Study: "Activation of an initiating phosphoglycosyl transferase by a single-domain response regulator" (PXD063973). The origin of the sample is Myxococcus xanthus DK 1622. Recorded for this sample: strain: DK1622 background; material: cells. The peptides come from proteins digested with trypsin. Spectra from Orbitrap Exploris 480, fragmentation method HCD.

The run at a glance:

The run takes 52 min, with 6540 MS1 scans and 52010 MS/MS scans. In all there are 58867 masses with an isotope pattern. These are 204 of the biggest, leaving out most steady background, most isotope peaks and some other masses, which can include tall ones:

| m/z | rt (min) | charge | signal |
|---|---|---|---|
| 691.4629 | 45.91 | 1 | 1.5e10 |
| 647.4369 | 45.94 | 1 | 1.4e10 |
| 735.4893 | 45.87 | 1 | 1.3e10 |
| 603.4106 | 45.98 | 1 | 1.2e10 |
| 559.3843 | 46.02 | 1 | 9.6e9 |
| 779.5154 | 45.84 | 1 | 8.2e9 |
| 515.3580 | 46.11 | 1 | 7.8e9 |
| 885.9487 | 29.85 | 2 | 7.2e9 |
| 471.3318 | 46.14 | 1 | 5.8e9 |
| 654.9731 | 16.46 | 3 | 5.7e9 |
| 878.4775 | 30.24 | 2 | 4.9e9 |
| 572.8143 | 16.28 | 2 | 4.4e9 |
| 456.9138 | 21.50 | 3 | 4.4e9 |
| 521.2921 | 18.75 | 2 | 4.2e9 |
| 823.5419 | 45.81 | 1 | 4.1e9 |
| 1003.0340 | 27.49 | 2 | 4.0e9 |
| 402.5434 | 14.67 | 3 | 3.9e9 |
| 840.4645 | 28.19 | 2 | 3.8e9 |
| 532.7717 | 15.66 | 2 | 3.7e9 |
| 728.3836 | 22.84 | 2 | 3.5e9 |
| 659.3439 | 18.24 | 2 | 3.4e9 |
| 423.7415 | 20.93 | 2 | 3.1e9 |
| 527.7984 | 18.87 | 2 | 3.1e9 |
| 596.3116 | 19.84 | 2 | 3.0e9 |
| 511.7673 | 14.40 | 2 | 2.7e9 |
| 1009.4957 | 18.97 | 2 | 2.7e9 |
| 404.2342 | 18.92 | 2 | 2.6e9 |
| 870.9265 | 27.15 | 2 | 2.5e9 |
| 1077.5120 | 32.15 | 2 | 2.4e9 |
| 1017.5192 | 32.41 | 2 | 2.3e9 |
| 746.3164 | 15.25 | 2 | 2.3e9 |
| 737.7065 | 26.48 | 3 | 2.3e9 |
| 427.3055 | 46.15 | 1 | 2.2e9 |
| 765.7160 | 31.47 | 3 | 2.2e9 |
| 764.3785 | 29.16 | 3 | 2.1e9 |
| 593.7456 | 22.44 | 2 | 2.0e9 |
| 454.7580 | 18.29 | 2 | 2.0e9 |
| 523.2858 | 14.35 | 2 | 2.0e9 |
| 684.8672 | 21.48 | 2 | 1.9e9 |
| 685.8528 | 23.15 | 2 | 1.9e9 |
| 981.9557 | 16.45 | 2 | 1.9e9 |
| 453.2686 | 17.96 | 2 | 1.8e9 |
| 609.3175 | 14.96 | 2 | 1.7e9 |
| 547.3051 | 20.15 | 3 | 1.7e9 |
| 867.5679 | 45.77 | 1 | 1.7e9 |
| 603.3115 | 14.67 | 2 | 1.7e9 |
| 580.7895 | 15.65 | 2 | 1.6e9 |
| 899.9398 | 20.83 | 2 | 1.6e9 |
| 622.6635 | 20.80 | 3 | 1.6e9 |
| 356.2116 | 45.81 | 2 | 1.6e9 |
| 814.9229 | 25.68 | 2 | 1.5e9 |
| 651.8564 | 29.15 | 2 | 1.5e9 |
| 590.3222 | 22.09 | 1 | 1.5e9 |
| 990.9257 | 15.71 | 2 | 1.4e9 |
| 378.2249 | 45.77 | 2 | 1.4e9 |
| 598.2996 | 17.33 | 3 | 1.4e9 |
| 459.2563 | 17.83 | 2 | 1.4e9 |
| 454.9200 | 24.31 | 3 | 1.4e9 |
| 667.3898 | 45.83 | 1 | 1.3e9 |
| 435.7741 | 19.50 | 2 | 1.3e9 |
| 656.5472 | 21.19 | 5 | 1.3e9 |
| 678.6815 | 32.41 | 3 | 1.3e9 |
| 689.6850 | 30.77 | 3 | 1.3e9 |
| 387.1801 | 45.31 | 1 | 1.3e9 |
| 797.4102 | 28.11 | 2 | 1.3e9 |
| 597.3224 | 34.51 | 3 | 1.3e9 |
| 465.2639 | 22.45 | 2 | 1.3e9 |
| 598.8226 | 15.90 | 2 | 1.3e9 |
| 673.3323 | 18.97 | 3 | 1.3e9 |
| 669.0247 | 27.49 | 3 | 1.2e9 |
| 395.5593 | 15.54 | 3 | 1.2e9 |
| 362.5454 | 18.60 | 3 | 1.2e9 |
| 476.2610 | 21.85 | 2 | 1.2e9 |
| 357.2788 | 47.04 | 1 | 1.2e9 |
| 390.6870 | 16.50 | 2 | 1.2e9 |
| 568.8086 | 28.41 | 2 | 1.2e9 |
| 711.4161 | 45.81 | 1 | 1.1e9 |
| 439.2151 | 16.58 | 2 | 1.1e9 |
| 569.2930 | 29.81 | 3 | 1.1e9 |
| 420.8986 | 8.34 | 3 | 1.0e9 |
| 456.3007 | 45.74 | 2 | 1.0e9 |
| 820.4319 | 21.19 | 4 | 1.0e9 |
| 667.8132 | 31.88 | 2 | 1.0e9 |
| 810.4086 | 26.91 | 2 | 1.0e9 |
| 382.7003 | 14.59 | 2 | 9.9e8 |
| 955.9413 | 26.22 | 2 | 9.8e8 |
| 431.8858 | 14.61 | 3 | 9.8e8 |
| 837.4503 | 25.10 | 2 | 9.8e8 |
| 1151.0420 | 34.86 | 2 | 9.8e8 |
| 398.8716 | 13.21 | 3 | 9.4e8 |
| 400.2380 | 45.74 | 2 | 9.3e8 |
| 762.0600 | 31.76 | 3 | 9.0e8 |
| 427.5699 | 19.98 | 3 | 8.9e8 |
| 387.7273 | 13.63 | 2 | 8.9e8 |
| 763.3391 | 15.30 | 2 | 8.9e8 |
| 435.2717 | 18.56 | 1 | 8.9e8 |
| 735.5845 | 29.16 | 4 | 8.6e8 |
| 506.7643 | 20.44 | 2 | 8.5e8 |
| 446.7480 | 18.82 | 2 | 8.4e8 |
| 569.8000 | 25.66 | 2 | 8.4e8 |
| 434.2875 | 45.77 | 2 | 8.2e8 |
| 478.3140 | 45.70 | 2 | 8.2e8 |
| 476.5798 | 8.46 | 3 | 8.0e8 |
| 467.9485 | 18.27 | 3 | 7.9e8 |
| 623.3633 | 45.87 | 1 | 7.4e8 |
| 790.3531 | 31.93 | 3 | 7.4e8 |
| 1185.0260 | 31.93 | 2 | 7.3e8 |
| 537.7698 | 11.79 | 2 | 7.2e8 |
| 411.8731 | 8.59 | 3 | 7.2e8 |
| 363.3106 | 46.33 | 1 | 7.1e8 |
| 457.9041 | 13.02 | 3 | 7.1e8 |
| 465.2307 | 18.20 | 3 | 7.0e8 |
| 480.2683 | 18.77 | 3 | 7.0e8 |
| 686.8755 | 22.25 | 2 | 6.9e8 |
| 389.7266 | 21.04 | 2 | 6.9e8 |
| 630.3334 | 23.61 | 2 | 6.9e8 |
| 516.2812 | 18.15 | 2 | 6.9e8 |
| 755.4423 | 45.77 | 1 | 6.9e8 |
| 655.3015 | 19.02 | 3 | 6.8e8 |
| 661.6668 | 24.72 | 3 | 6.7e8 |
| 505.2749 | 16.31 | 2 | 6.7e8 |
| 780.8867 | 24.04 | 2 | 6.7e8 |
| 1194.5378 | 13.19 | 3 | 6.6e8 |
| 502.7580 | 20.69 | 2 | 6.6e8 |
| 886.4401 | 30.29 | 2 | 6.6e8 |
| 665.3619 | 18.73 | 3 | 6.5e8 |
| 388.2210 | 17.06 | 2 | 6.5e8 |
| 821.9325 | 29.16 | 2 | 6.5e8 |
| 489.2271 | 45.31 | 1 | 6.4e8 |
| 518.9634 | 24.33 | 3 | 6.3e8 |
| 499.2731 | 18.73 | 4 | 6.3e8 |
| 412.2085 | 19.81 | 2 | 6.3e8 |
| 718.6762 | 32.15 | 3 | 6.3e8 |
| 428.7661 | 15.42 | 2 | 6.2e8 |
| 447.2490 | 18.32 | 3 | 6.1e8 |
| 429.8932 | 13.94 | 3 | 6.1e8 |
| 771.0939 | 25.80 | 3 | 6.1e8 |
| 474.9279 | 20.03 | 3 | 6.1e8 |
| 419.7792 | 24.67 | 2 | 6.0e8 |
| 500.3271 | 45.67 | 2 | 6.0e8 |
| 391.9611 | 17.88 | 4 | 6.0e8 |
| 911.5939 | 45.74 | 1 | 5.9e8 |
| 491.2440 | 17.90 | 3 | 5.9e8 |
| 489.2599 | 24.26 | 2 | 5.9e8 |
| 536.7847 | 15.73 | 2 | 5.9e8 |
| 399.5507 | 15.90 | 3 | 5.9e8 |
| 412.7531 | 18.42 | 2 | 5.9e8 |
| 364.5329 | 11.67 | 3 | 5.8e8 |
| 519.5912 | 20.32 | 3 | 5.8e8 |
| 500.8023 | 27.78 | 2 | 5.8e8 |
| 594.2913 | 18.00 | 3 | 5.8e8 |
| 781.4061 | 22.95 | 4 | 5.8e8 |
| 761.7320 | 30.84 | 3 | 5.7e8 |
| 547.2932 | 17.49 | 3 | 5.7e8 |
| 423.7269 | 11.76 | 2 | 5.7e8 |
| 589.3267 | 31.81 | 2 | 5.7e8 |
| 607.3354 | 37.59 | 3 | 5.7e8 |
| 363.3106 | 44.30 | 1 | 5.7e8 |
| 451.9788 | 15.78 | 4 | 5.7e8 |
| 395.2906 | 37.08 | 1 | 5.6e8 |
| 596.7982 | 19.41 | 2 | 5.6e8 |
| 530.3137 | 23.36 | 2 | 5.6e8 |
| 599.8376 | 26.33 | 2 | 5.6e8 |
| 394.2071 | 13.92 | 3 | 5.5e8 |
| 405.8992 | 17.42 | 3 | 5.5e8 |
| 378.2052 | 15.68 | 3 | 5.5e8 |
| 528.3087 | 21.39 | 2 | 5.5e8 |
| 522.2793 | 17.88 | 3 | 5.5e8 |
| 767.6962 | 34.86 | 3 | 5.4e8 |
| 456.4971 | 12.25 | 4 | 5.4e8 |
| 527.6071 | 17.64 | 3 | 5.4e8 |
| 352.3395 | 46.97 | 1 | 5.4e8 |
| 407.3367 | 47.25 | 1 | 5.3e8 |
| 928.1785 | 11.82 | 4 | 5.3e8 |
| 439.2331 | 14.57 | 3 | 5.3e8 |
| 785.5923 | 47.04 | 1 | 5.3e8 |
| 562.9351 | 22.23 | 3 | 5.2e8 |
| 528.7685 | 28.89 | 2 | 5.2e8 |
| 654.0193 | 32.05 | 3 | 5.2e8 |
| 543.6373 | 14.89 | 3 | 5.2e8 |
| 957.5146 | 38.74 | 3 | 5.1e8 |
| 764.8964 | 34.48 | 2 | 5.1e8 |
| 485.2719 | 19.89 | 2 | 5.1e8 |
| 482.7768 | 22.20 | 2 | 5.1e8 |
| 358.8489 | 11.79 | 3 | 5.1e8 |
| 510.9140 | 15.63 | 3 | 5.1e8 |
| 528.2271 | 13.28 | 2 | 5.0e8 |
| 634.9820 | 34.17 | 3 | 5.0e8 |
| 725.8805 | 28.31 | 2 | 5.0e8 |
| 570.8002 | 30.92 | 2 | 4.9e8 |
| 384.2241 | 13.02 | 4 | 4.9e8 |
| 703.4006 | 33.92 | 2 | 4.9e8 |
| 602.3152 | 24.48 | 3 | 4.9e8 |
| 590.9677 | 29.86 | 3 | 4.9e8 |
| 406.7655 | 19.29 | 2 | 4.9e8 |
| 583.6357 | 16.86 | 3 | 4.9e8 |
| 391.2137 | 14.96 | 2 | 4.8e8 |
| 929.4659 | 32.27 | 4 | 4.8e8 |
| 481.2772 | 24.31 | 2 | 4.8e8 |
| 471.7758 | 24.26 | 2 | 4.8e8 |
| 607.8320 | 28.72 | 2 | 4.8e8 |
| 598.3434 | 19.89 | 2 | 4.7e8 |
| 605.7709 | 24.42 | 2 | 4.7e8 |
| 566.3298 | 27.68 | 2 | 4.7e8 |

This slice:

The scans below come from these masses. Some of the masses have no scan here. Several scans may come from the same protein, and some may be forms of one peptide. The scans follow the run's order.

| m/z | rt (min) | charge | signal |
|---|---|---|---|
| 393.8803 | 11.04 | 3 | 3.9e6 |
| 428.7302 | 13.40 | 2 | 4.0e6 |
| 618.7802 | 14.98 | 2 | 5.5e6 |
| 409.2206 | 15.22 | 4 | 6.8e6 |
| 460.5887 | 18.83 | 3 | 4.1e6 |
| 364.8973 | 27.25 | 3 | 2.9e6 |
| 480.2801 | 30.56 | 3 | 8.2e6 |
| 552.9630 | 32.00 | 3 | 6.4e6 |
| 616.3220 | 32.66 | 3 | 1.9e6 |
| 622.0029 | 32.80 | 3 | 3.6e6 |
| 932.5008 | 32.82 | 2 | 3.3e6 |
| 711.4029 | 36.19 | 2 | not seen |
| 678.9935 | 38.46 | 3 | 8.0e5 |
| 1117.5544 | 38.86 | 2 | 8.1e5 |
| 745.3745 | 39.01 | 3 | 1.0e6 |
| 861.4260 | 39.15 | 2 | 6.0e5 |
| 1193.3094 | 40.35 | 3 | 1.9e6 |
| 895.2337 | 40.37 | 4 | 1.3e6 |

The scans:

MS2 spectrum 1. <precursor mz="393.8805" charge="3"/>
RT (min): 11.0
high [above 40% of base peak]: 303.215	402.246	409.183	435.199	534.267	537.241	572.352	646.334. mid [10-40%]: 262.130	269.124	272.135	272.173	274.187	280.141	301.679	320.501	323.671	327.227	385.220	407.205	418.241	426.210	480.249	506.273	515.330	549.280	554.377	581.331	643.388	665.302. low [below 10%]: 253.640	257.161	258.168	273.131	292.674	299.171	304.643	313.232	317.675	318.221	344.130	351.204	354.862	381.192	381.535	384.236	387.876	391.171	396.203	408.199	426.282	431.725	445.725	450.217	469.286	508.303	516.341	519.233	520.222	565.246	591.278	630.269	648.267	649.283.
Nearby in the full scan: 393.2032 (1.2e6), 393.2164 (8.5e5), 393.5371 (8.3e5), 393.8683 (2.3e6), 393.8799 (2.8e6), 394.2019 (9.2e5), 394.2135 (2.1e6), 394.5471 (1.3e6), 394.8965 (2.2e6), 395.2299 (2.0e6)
Leading candidate: HAAEQAGLQVR, 0.99
Protein: DnaK family protein (MXAN_5159, Q1D211)
Marked peaks:
* 572.352 = y(5)
* 402.246 = y(3)
* 537.241 = b(5)
* 409.183 = b(4)
* 643.388 = y(6)
* 515.330 = y(4)
* 280.141 = b(3)
* 274.187 = y(2)
* 262.130 = b(3)-H2O
* 269.124 = b(5)++
* 665.302 = b(7)
* 385.220 = y(3)-NH3
* 519.233 = b(5)-H2O
* 304.643 = b(6)++
* 391.171 = b(4)-H2O
* 384.236 = y(3)-H2O
* 299.171 = internal-GLQ
* 258.168 = y(4)++
* 257.161 = y(2)-NH3
* 387.876 = precursor-H2O+++
Another precursor seems to contribute: RDYVPMDKR (3+, m/z 393.87): b(2) 272.135, y(2) 303.215, y(3) 418.241, b(3) 435.199, b(4) 534.267, y(4) 549.280, y(5) 646.334

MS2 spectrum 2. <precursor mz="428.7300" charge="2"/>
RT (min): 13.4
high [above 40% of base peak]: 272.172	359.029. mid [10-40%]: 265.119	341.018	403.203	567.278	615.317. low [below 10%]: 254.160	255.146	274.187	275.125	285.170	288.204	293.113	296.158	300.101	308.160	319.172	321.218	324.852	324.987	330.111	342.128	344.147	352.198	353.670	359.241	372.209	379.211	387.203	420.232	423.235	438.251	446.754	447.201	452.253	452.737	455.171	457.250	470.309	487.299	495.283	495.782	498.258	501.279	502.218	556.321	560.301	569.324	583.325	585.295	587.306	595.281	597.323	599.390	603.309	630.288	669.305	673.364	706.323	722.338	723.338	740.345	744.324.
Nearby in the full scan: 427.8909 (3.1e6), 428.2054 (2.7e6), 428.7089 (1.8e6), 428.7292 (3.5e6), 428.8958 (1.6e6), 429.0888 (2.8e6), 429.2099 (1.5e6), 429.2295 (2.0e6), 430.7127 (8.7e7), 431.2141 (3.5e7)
Leading candidate: QIIDDPR, 0.90
Protein: DnaK family protein (MXAN_5159, Q1D211)
Marked peaks:
* 272.172 = y(2)
* 615.317 = y(5)
* 567.278 = b(5)-H2O
* 452.253 = b(4)-H2O
* 387.203 = y(3)
* 255.146 = y(2)-NH3
* 344.147 = internal-IDD
* 585.295 = b(5)
* 308.160 = y(5)++

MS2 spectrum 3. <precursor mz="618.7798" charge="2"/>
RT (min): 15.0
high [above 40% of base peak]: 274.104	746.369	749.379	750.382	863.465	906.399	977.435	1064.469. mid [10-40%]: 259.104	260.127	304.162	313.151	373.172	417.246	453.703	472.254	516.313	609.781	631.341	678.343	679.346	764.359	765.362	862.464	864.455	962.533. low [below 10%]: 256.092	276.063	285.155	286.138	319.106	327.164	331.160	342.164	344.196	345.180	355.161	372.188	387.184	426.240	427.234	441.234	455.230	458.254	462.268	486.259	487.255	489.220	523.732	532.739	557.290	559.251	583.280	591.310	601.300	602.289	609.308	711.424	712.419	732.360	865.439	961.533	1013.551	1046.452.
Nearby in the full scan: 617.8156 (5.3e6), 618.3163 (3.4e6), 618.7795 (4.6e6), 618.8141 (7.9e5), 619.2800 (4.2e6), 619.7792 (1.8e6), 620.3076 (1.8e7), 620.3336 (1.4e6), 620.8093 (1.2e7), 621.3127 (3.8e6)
Leading candidate: TASAC[Carbamidomethyl]DDVLER, 0.99
Protein: DnaK family protein (MXAN_5159, Q1D211)
Marked peaks:
* 1064.469 = y(9)
* 906.399 = y(7)
* 977.435 = y(8)
* 746.369 = y(6)
* 453.703 = y(7)++
* 631.341 = y(5)
* 417.246 = y(3)
* 313.151 = b(4)-H2O
* 260.127 = b(3)
* 516.313 = y(4)
* 609.781 = precursor-H2O++
* 304.162 = y(2)
* 489.220 = y(8)++
* 523.732 = y(9)-H2O++
* 532.739 = y(9)++
* 276.063 = internal-C[Carbamidomethyl]D
* 319.106 = internal-SAC[Carbamidomethyl]
* 559.251 = y(10)-H2O++
* 1046.452 = y(9)-H2O
* 331.160 = b(4)
Another precursor seems to contribute: SGEVLASESTVR (2+, m/z 617.82): b(3) 274.104, b(4) 373.172, y(4) 462.268, b(5) 486.259, b(6) 557.290, y(5) 591.310, y(6) 678.343, y(7) 749.379, y(8) 862.464, y(9) 961.533

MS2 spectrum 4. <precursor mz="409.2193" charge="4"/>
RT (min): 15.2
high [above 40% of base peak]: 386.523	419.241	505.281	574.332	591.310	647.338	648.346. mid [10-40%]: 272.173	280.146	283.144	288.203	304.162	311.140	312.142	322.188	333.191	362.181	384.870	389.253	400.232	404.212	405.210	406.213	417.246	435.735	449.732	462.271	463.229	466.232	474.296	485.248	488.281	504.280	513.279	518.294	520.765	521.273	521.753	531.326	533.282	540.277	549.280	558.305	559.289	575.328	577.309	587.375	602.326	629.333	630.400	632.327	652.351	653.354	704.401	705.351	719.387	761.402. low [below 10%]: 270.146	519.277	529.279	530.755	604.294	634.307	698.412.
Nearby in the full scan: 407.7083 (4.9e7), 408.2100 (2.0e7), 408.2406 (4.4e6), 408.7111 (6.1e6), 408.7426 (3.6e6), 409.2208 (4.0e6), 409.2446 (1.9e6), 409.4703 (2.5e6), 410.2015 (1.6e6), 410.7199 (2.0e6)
Leading candidate: QIHTLANHAAGTPFR, 0.90
Protein: DnaK family protein (MXAN_5159, Q1D211)
Marked peaks:
* 648.346 = y(6)
* 419.241 = y(3)
* 322.188 = y(2)
* 449.732 = b(8)-NH3++
* 577.309 = y(5)
* 549.280 = b(11)-NH3++
* 485.248 = b(9)-NH3++
* 719.387 = y(7)
* 761.402 = b(7)-NH3
* 362.181 = b(3)-NH3
* 520.765 = b(10)-NH3++
* 521.273 = y(10)++
* 463.229 = b(4)-NH3
* 575.328 = b(5)-H2O
* 529.279 = b(10)++

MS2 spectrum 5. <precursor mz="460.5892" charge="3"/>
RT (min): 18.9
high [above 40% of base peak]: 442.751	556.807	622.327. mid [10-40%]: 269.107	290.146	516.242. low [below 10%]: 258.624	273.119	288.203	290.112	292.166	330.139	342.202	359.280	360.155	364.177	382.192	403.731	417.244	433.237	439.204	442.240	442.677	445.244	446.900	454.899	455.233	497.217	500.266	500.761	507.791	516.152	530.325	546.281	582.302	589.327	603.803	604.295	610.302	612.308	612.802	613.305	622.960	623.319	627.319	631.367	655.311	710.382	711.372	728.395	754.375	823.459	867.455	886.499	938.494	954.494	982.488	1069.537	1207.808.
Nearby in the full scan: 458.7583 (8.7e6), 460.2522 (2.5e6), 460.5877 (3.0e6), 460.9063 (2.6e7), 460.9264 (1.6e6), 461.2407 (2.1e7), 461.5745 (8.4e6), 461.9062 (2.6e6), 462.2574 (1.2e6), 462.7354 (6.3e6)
Leading candidate: TTYKGPTTLELR, 0.90
Protein: DnaK family protein (MXAN_5159, Q1D211)
Marked peaks:
* 886.499 = y(8)
* 417.244 = y(3)
* 631.367 = y(5)
* 288.203 = y(2)
* 589.327 = y(10)++
* 530.325 = y(4)
* 507.791 = y(9)++

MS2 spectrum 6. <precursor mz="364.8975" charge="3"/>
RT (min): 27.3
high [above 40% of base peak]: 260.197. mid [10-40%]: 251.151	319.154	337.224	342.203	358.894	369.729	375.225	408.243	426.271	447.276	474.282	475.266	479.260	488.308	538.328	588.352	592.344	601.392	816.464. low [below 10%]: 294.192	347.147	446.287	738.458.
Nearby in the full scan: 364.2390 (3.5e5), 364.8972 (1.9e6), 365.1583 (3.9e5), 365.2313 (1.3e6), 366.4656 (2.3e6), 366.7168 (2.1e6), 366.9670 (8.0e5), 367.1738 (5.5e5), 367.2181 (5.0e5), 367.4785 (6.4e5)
Leading candidate: QLIHLIDLK, 0.99
Protein: CheW-like domain-containing protein (MXAN_6030, Q1CZK8)
Marked peaks:
* 260.197 = y(2)
* 474.282 = b(4)-H2O
* 251.151 = internal-IH
* 475.266 = b(4)-NH3
* 408.243 = b(7)-H2O++
* 601.392 = y(5)
* 479.260 = internal-HLID
* 488.308 = y(4)
* 369.729 = y(6)++
* 588.352 = b(5)-NH3
* 375.225 = y(3)
* 358.894 = precursor-H2O+++
* 816.464 = b(7)-NH3
* 426.271 = y(7)++
* 342.203 = internal-LID
* 337.224 = b(3)-H2O
* 738.458 = y(6)

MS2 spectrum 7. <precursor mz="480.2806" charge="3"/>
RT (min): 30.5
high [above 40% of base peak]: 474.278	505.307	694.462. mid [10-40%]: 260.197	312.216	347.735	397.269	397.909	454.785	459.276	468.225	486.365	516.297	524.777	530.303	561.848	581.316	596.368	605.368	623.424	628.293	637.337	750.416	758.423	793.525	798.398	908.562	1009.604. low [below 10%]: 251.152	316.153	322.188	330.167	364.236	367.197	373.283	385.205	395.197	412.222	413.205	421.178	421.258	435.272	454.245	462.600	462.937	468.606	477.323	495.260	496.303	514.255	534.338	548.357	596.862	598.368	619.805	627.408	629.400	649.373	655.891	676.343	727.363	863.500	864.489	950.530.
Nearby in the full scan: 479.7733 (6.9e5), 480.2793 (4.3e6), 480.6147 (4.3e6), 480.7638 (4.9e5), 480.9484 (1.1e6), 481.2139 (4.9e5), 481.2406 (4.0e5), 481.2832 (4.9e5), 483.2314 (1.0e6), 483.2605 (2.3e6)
Leading candidate: QTSLTDVAHLIIK, 0.99
Protein: DnaK family protein (MXAN_5159, Q1D211)
Marked peaks:
* 505.307 = y(9)++
* 474.278 = precursor-H2O+++
* 694.462 = y(6)
* 628.293 = b(6)-H2O
* 454.785 = y(8)++
* 623.424 = y(5)
* 524.777 = b(10)-H2O++
* 397.269 = y(7)++
* 468.225 = b(9)-H2O++
* 260.197 = y(2)
* 1009.604 = y(9)
* 908.562 = y(8)
* 793.525 = y(7)
* 605.368 = y(11)++
* 312.216 = y(5)++
* 486.365 = y(4)
* 561.848 = y(10)++
* 581.316 = b(11)-H2O++
* 347.735 = y(6)++
* 798.398 = b(8)-H2O
* 596.368 = y(11)-H2O++
* 330.167 = internal-LTD
* 322.188 = internal-AHL
* 727.363 = b(7)-H2O
* 373.283 = y(3)
* 496.303 = y(9)-H2O++
* 655.891 = y(12)++
* 435.272 = internal-AHLI
* 364.236 = internal-HLI
* 514.255 = b(5)-NH3
* 316.153 = internal-TDV
* 477.323 = internal-HLII
* 251.152 = internal-HL
* 421.258 = internal-VAHL
* 412.222 = b(4)-H2O
* 413.205 = b(4)-NH3

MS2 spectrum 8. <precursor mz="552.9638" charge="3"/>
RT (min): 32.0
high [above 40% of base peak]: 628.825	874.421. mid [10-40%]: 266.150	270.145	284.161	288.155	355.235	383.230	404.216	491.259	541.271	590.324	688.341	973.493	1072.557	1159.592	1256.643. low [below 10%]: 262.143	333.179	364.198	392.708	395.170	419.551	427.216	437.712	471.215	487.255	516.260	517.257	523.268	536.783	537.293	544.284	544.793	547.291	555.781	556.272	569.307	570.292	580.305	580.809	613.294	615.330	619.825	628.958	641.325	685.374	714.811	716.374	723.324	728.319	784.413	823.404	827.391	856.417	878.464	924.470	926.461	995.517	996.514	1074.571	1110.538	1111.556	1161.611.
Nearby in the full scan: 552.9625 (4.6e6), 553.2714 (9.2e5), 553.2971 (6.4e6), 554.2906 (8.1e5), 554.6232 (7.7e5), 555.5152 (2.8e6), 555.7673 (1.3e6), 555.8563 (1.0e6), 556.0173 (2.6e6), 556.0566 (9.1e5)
Leading candidate: SVTLPSVVWFHAADK, 0.99
Protein: DnaK family protein (MXAN_5159, Q1D211)
Marked peaks:
* 628.825 = y(11)++
* 874.421 = y(7)
* 973.493 = y(8)
* 270.145 = b(3)-H2O
* 288.155 = b(3)
* 284.161 = internal-PSV
* 383.230 = b(4)-H2O
* 266.150 = internal-PSV-H2O
* 1256.643 = y(11)
* 688.341 = y(6)
* 541.271 = y(5)
* 1159.592 = y(10)
* 404.216 = y(4)
* 1072.557 = y(9)
* 333.179 = y(3)
* 536.783 = y(9)++
* 685.374 = y(12)++
* 619.825 = y(11)-H2O++
* 262.143 = y(2)
* 569.307 = internal-PSVVW
* 580.809 = y(10)++ iso1
* 487.255 = y(8)++
* 580.305 = y(10)++
* 437.712 = y(7)++
* 471.215 = internal-WFH
* 716.374 = internal-PSVVWF
* 547.291 = precursor-NH3+++
* 395.170 = internal-HAAD
* 523.268 = y(5)-H2O
* 856.417 = y(7)-H2O

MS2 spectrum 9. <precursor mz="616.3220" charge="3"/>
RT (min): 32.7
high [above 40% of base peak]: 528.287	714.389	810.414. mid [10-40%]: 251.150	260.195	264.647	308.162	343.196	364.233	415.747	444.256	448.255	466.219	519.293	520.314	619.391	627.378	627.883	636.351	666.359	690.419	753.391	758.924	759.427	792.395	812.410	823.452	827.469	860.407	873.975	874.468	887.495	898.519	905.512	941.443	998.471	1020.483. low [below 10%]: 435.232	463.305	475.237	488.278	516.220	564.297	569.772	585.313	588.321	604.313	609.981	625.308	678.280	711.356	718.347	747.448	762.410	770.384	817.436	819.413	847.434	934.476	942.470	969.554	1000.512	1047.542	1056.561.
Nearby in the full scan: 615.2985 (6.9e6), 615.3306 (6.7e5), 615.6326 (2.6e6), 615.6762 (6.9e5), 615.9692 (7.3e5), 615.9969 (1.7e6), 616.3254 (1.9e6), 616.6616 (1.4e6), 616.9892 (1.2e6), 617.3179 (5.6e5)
Leading candidate: MGQDFVLSAALVSPQGAR, 0.90
Protein: DnaK family protein (MXAN_5159, Q1D211)
Marked peaks:
* 714.389 = y(7)
* 528.287 = y(5)
* 827.469 = y(8)
* 1020.483 = b(10)
* 264.647 = y(5)++
* 860.407 = b(8)-H2O
* 308.162 = y(6)++
* 343.196 = internal-LSAA
* 898.519 = y(9)
* 678.280 = b(6)
* 969.554 = y(10)
* 1056.561 = y(11)
Another precursor seems to contribute: IHLVGVAGTGMGSFAGMLK (3+, m/z 616.00): b(2) 251.150, y(2) 260.195, b(3) 364.233, y(4) 448.255, y(5) 519.293, b(6) 619.391, y(6) 666.359, b(8) 747.448, y(7) 753.391, y(8) 810.414, b(10) 905.512, y(10) 998.471

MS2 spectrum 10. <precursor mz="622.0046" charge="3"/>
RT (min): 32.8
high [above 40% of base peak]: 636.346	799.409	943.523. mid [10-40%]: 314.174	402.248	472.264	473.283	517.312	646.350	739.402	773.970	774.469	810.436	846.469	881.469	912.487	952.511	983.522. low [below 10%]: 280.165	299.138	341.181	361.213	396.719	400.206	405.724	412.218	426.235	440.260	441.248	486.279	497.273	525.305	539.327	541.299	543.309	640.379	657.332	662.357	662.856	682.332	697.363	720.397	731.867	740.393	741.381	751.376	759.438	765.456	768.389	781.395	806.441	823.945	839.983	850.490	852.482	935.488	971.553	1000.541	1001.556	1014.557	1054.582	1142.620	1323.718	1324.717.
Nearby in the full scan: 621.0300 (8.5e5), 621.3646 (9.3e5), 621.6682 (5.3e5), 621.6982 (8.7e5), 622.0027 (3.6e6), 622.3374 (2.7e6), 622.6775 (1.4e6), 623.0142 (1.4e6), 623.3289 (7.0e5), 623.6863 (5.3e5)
Leading candidate: AIINEPTAAALYYANLR, 0.99
Protein: DnaK family protein (MXAN_5159, Q1D211)
Marked peaks:
* 799.409 = y(6)
* 636.346 = y(5)
* 473.283 = y(4)
* 912.487 = y(7)
* 952.511 = b(10)
* 983.522 = y(8)
* 810.436 = b(8)
* 881.469 = b(9)
* 402.248 = y(3)
* 739.402 = b(7)
* 1054.582 = y(9)
* 662.856 = y(12)++ iso1
* 541.299 = b(5)
* 412.218 = internal-PTAAA
* 662.357 = y(12)++
* 341.181 = internal-PTAA
* 1324.717 = y(12) iso1
* 400.206 = y(6)++
* 525.305 = internal-PTAAAL
* 935.488 = b(10)-NH3
* 1323.718 = y(12)

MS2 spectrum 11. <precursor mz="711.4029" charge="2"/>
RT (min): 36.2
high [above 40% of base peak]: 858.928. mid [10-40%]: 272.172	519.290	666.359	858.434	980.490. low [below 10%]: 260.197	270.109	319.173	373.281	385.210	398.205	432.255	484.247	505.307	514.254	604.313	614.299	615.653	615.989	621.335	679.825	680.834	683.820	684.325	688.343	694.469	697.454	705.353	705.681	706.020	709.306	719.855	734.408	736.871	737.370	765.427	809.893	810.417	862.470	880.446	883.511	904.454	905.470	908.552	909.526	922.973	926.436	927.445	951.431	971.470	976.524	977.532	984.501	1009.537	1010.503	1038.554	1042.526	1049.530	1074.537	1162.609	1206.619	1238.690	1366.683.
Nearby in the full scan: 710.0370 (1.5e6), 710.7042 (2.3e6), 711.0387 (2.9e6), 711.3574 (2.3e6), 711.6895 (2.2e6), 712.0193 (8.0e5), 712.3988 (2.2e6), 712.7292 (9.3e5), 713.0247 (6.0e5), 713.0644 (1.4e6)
Relative to scan 7, this peptide measures about 17.03 Da lighter. Recurring here: that scan's y(2), y(3), y(6), y(8) and y(9)++.
Leading candidate: [Gln->pyro-Glu]-QTSLTDVAHLIIK, 0.90
Protein: DnaK family protein (MXAN_5159, Q1D211)
Marked peaks:
* 908.552 = y(8)
* 260.197 = y(2)
* 505.307 = y(9)++
* 1162.609 = b(11)
* 694.469 = y(6)
* 1049.530 = b(10)
* 514.254 = b(5)
* 373.281 = y(3)

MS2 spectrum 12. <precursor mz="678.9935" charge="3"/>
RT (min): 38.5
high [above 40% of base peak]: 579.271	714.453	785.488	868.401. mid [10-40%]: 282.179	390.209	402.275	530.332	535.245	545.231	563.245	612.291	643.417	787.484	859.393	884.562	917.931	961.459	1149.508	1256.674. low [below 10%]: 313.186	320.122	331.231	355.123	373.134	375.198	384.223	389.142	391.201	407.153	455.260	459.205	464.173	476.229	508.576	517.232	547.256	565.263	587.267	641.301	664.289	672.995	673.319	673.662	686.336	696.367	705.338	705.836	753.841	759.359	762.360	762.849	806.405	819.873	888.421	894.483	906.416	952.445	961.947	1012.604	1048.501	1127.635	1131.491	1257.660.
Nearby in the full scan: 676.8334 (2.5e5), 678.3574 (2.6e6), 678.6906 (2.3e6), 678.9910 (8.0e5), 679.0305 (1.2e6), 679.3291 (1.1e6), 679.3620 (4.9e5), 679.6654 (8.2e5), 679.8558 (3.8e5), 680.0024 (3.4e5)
Leading candidate: unassigned
Some peaks fit a peptide that may have been co-isolated: GDFSGVTLEDQVAALQALAK (3+, m/z 678.35): b(3) 320.122, y(3) 331.231, y(5) 530.332, b(6) 563.245, y(6) 643.417, b(7) 664.289, y(7) 714.453, y(8) 785.488, y(9) 884.562, b(9) 906.416, y(11) 1127.635, b(11) 1149.508

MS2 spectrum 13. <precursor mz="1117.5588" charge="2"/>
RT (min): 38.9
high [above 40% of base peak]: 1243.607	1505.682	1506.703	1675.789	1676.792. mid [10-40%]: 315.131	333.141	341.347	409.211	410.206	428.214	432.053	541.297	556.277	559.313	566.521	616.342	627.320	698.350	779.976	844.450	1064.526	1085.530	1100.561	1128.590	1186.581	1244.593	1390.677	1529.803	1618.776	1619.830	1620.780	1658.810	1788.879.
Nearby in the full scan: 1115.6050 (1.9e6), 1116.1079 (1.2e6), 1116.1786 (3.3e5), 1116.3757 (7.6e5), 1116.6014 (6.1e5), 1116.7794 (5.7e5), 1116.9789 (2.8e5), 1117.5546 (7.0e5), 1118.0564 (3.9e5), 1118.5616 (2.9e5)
Leading candidate: STGSILGIDFGTTNTAAAFFDK, 0.90
Protein: DnaK family protein (MXAN_5159, Q1D211)
Marked peaks:
* 1676.792 = y(16) iso1
* 1505.682 = y(14)
* 1675.789 = y(16)
* 1243.607 = y(12)
* 1788.879 = y(17)
* 428.214 = b(5)-H2O
* 556.277 = y(4)
* 1390.677 = y(13)
* 541.297 = b(6)-H2O
* 698.350 = y(6)
* 333.141 = b(4)
* 1618.776 = y(15)
* 315.131 = b(4)-H2O
* 409.211 = y(3)
* 844.450 = b(9)
* 1085.530 = y(10)
* 616.342 = b(7)
* 1186.581 = y(11)
* 559.313 = b(6)
* 627.320 = y(5)

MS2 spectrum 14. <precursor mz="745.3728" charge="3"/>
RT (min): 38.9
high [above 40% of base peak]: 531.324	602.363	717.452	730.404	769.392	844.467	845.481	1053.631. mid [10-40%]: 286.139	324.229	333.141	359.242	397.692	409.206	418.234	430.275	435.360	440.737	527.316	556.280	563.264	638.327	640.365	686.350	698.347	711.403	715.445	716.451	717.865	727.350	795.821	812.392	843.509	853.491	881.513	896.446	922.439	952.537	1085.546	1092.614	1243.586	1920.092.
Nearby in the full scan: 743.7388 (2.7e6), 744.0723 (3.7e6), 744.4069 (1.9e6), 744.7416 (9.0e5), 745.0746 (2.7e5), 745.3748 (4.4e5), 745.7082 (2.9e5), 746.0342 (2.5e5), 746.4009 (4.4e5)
Same neutral mass as scan 13, at another charge and at about the same time. Recurring here: scan 13's b(4), y(3), y(4), y(6), y(10) and y(12).
Leading candidate: STGSILGIDFGTTNTAAAFFDK, 0.90
Protein: DnaK family protein (MXAN_5159, Q1D211)
Marked peaks:
* 769.392 = y(7)
* 711.403 = b(8)-H2O
* 556.280 = y(4)
* 1085.546 = y(10)
* 1243.586 = y(12)
* 698.347 = y(6)
* 333.141 = b(4)
* 409.206 = y(3)

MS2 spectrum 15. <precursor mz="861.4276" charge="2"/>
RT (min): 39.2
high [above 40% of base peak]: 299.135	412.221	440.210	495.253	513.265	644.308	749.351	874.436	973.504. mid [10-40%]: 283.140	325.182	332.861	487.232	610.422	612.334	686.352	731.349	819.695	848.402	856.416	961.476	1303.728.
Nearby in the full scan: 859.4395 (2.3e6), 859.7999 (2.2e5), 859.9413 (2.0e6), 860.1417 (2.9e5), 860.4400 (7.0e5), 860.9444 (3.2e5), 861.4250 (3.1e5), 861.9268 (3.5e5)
Leading candidate: unidentified

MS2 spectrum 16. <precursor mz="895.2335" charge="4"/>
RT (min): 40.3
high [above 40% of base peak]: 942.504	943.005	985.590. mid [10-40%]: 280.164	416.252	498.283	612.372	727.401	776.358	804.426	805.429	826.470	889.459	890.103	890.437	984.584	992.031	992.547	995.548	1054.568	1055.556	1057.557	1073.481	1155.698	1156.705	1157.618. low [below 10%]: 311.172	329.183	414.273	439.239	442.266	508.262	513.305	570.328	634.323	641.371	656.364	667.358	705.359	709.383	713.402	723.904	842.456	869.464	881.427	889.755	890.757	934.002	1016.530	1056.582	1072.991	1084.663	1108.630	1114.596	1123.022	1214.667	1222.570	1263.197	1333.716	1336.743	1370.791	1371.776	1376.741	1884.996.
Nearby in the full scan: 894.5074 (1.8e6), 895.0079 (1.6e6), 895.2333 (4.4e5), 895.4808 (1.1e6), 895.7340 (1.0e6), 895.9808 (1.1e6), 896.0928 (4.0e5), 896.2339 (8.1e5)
Leading candidate: GITGLADVVPMPISIMVPGGAQHEVIPANTPVPATK, 0.90
Protein: DnaK family protein (MXAN_5159, Q1D211)
Marked peaks:
* 943.005 = y(19)++ iso1
* 942.504 = y(19)++
* 995.548 = y(10)
* 416.252 = y(4)
* 1054.568 = b(11)
* 826.470 = b(9)
* 992.031 = y(20)++
* 1057.557 = y(21)++
* 1157.618 = y(23)++
* 612.372 = y(6)
* 498.283 = y(10)++
* 727.401 = b(8)
* 513.305 = b(6)
* 442.266 = b(5)
* 311.172 = b(4)-H2O
* 1333.716 = b(14)-H2O
* 1108.630 = y(11)
* 439.239 = internal-PMPI
* 934.002 = y(19)-NH3++
* 709.383 = b(8)-H2O
* 414.273 = a(5)
* 641.371 = internal-PISIMV
* 1336.743 = y(13)
* 329.183 = b(4)
* 1376.741 = y(27)++
Another precursor seems to contribute: SFGKDVAVPPILEFLR (2+, m/z 894.50): b(6) 634.323, b(7) 705.359, b(8) 804.426, y(8) 984.584

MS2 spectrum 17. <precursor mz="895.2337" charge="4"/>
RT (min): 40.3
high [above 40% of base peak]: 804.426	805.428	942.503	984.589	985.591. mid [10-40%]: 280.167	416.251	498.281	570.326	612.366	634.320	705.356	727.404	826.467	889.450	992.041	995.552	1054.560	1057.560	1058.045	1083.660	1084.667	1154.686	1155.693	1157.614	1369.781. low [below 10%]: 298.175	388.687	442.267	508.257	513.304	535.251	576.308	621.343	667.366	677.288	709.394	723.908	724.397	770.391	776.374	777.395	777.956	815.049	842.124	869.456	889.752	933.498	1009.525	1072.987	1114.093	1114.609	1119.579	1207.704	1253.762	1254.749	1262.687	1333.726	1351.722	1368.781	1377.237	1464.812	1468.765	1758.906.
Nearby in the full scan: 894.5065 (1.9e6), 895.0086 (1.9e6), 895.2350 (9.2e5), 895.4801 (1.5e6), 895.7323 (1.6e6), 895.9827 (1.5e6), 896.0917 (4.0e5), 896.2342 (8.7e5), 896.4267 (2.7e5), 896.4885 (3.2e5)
Same precursor as scan 16 and at about the same time. The peaks in common include scan 16's y(4), y(6), y(10), y(10)++, y(19)++, y(20)++, y(21)++ and y(23)++.
Leading candidate: GITGLADVVPMPISIMVPGGAQHEVIPANTPVPATK, 0.90
Protein: DnaK family protein (MXAN_5159, Q1D211)
Marked peaks:
* 942.503 = y(19)++
* 995.552 = y(10)
* 826.467 = b(9)
* 416.251 = y(4)
* 1057.560 = y(21)++
* 1157.614 = y(23)++
* 1054.560 = b(11)
* 992.041 = y(20)++
* 727.404 = b(8)
* 498.281 = y(10)++
* 612.366 = y(6)
* 1262.687 = y(25)++
* 1114.093 = y(22)++
* 442.267 = b(5)
* 842.124 = y(25)+++
* 1333.726 = b(14)-H2O
* 513.304 = b(6)
* 298.175 = y(6)-NH3++
* 933.498 = y(19)-H2O++
* 709.394 = b(8)-H2O
* 1207.704 = y(12)
* 1351.722 = b(14)
* 1464.812 = b(15)
Another precursor seems to contribute: SFGKDVAVPPILEFLR (2+, m/z 894.50): b(5) 535.251, b(6) 634.320, b(7) 705.356, b(8) 804.426, y(8) 984.589, y(9) 1083.660, y(11) 1253.762, y(12) 1368.781

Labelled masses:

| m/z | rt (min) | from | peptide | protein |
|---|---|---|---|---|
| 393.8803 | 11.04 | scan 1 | HAAEQAGLQVR | DnaK family protein (Q1D211) |
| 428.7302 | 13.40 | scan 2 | QIIDDPR | DnaK family protein (Q1D211) |
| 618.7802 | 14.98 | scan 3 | TASAC[Carbamidomethyl]DDVLER | DnaK family protein (Q1D211) |
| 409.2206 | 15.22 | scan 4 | QIHTLANHAAGTPFR | DnaK family protein (Q1D211) |
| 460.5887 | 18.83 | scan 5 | TTYKGPTTLELR | DnaK family protein (Q1D211) |
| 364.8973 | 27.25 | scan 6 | QLIHLIDLK | CheW-like domain-containing protein (Q1CZK8) |
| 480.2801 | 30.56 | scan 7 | QTSLTDVAHLIIK | DnaK family protein (Q1D211) |
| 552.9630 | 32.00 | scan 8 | SVTLPSVVWFHAADK | DnaK family protein (Q1D211) |
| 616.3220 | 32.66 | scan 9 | MGQDFVLSAALVSPQGAR | DnaK family protein (Q1D211) |
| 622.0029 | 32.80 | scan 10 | AIINEPTAAALYYANLR | DnaK family protein (Q1D211) |
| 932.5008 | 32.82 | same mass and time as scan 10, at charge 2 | AIINEPTAAALYYANLR | DnaK family protein (Q1D211) |
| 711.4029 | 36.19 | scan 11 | [Gln->pyro-Glu]-QTSLTDVAHLIIK | DnaK family protein (Q1D211) |
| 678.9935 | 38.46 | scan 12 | not assigned | - |
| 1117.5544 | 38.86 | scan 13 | STGSILGIDFGTTNTAAAFFDK | DnaK family protein (Q1D211) |
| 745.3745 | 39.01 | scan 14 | STGSILGIDFGTTNTAAAFFDK | DnaK family protein (Q1D211) |
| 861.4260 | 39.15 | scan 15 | not assigned | - |
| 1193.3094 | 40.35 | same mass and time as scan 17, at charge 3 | GITGLADVVPMPISIMVPGGAQHEVIPANTPVPATK | DnaK family protein (Q1D211) |
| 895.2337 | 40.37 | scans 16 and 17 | GITGLADVVPMPISIMVPGGAQHEVIPANTPVPATK | DnaK family protein (Q1D211) |

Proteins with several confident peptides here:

- Scans 1, 2, 3, 4, 5, 7, 8, 9, 10, 11, 13, 14, 16 and 17: 11 peptides of DnaK family protein (MXAN_5159, Q1D211). These scans cover residues 2-23, 36-50, 60-66, 112-139, 159-186, 314-324, 383-418 and 460-489 of its 504 residues.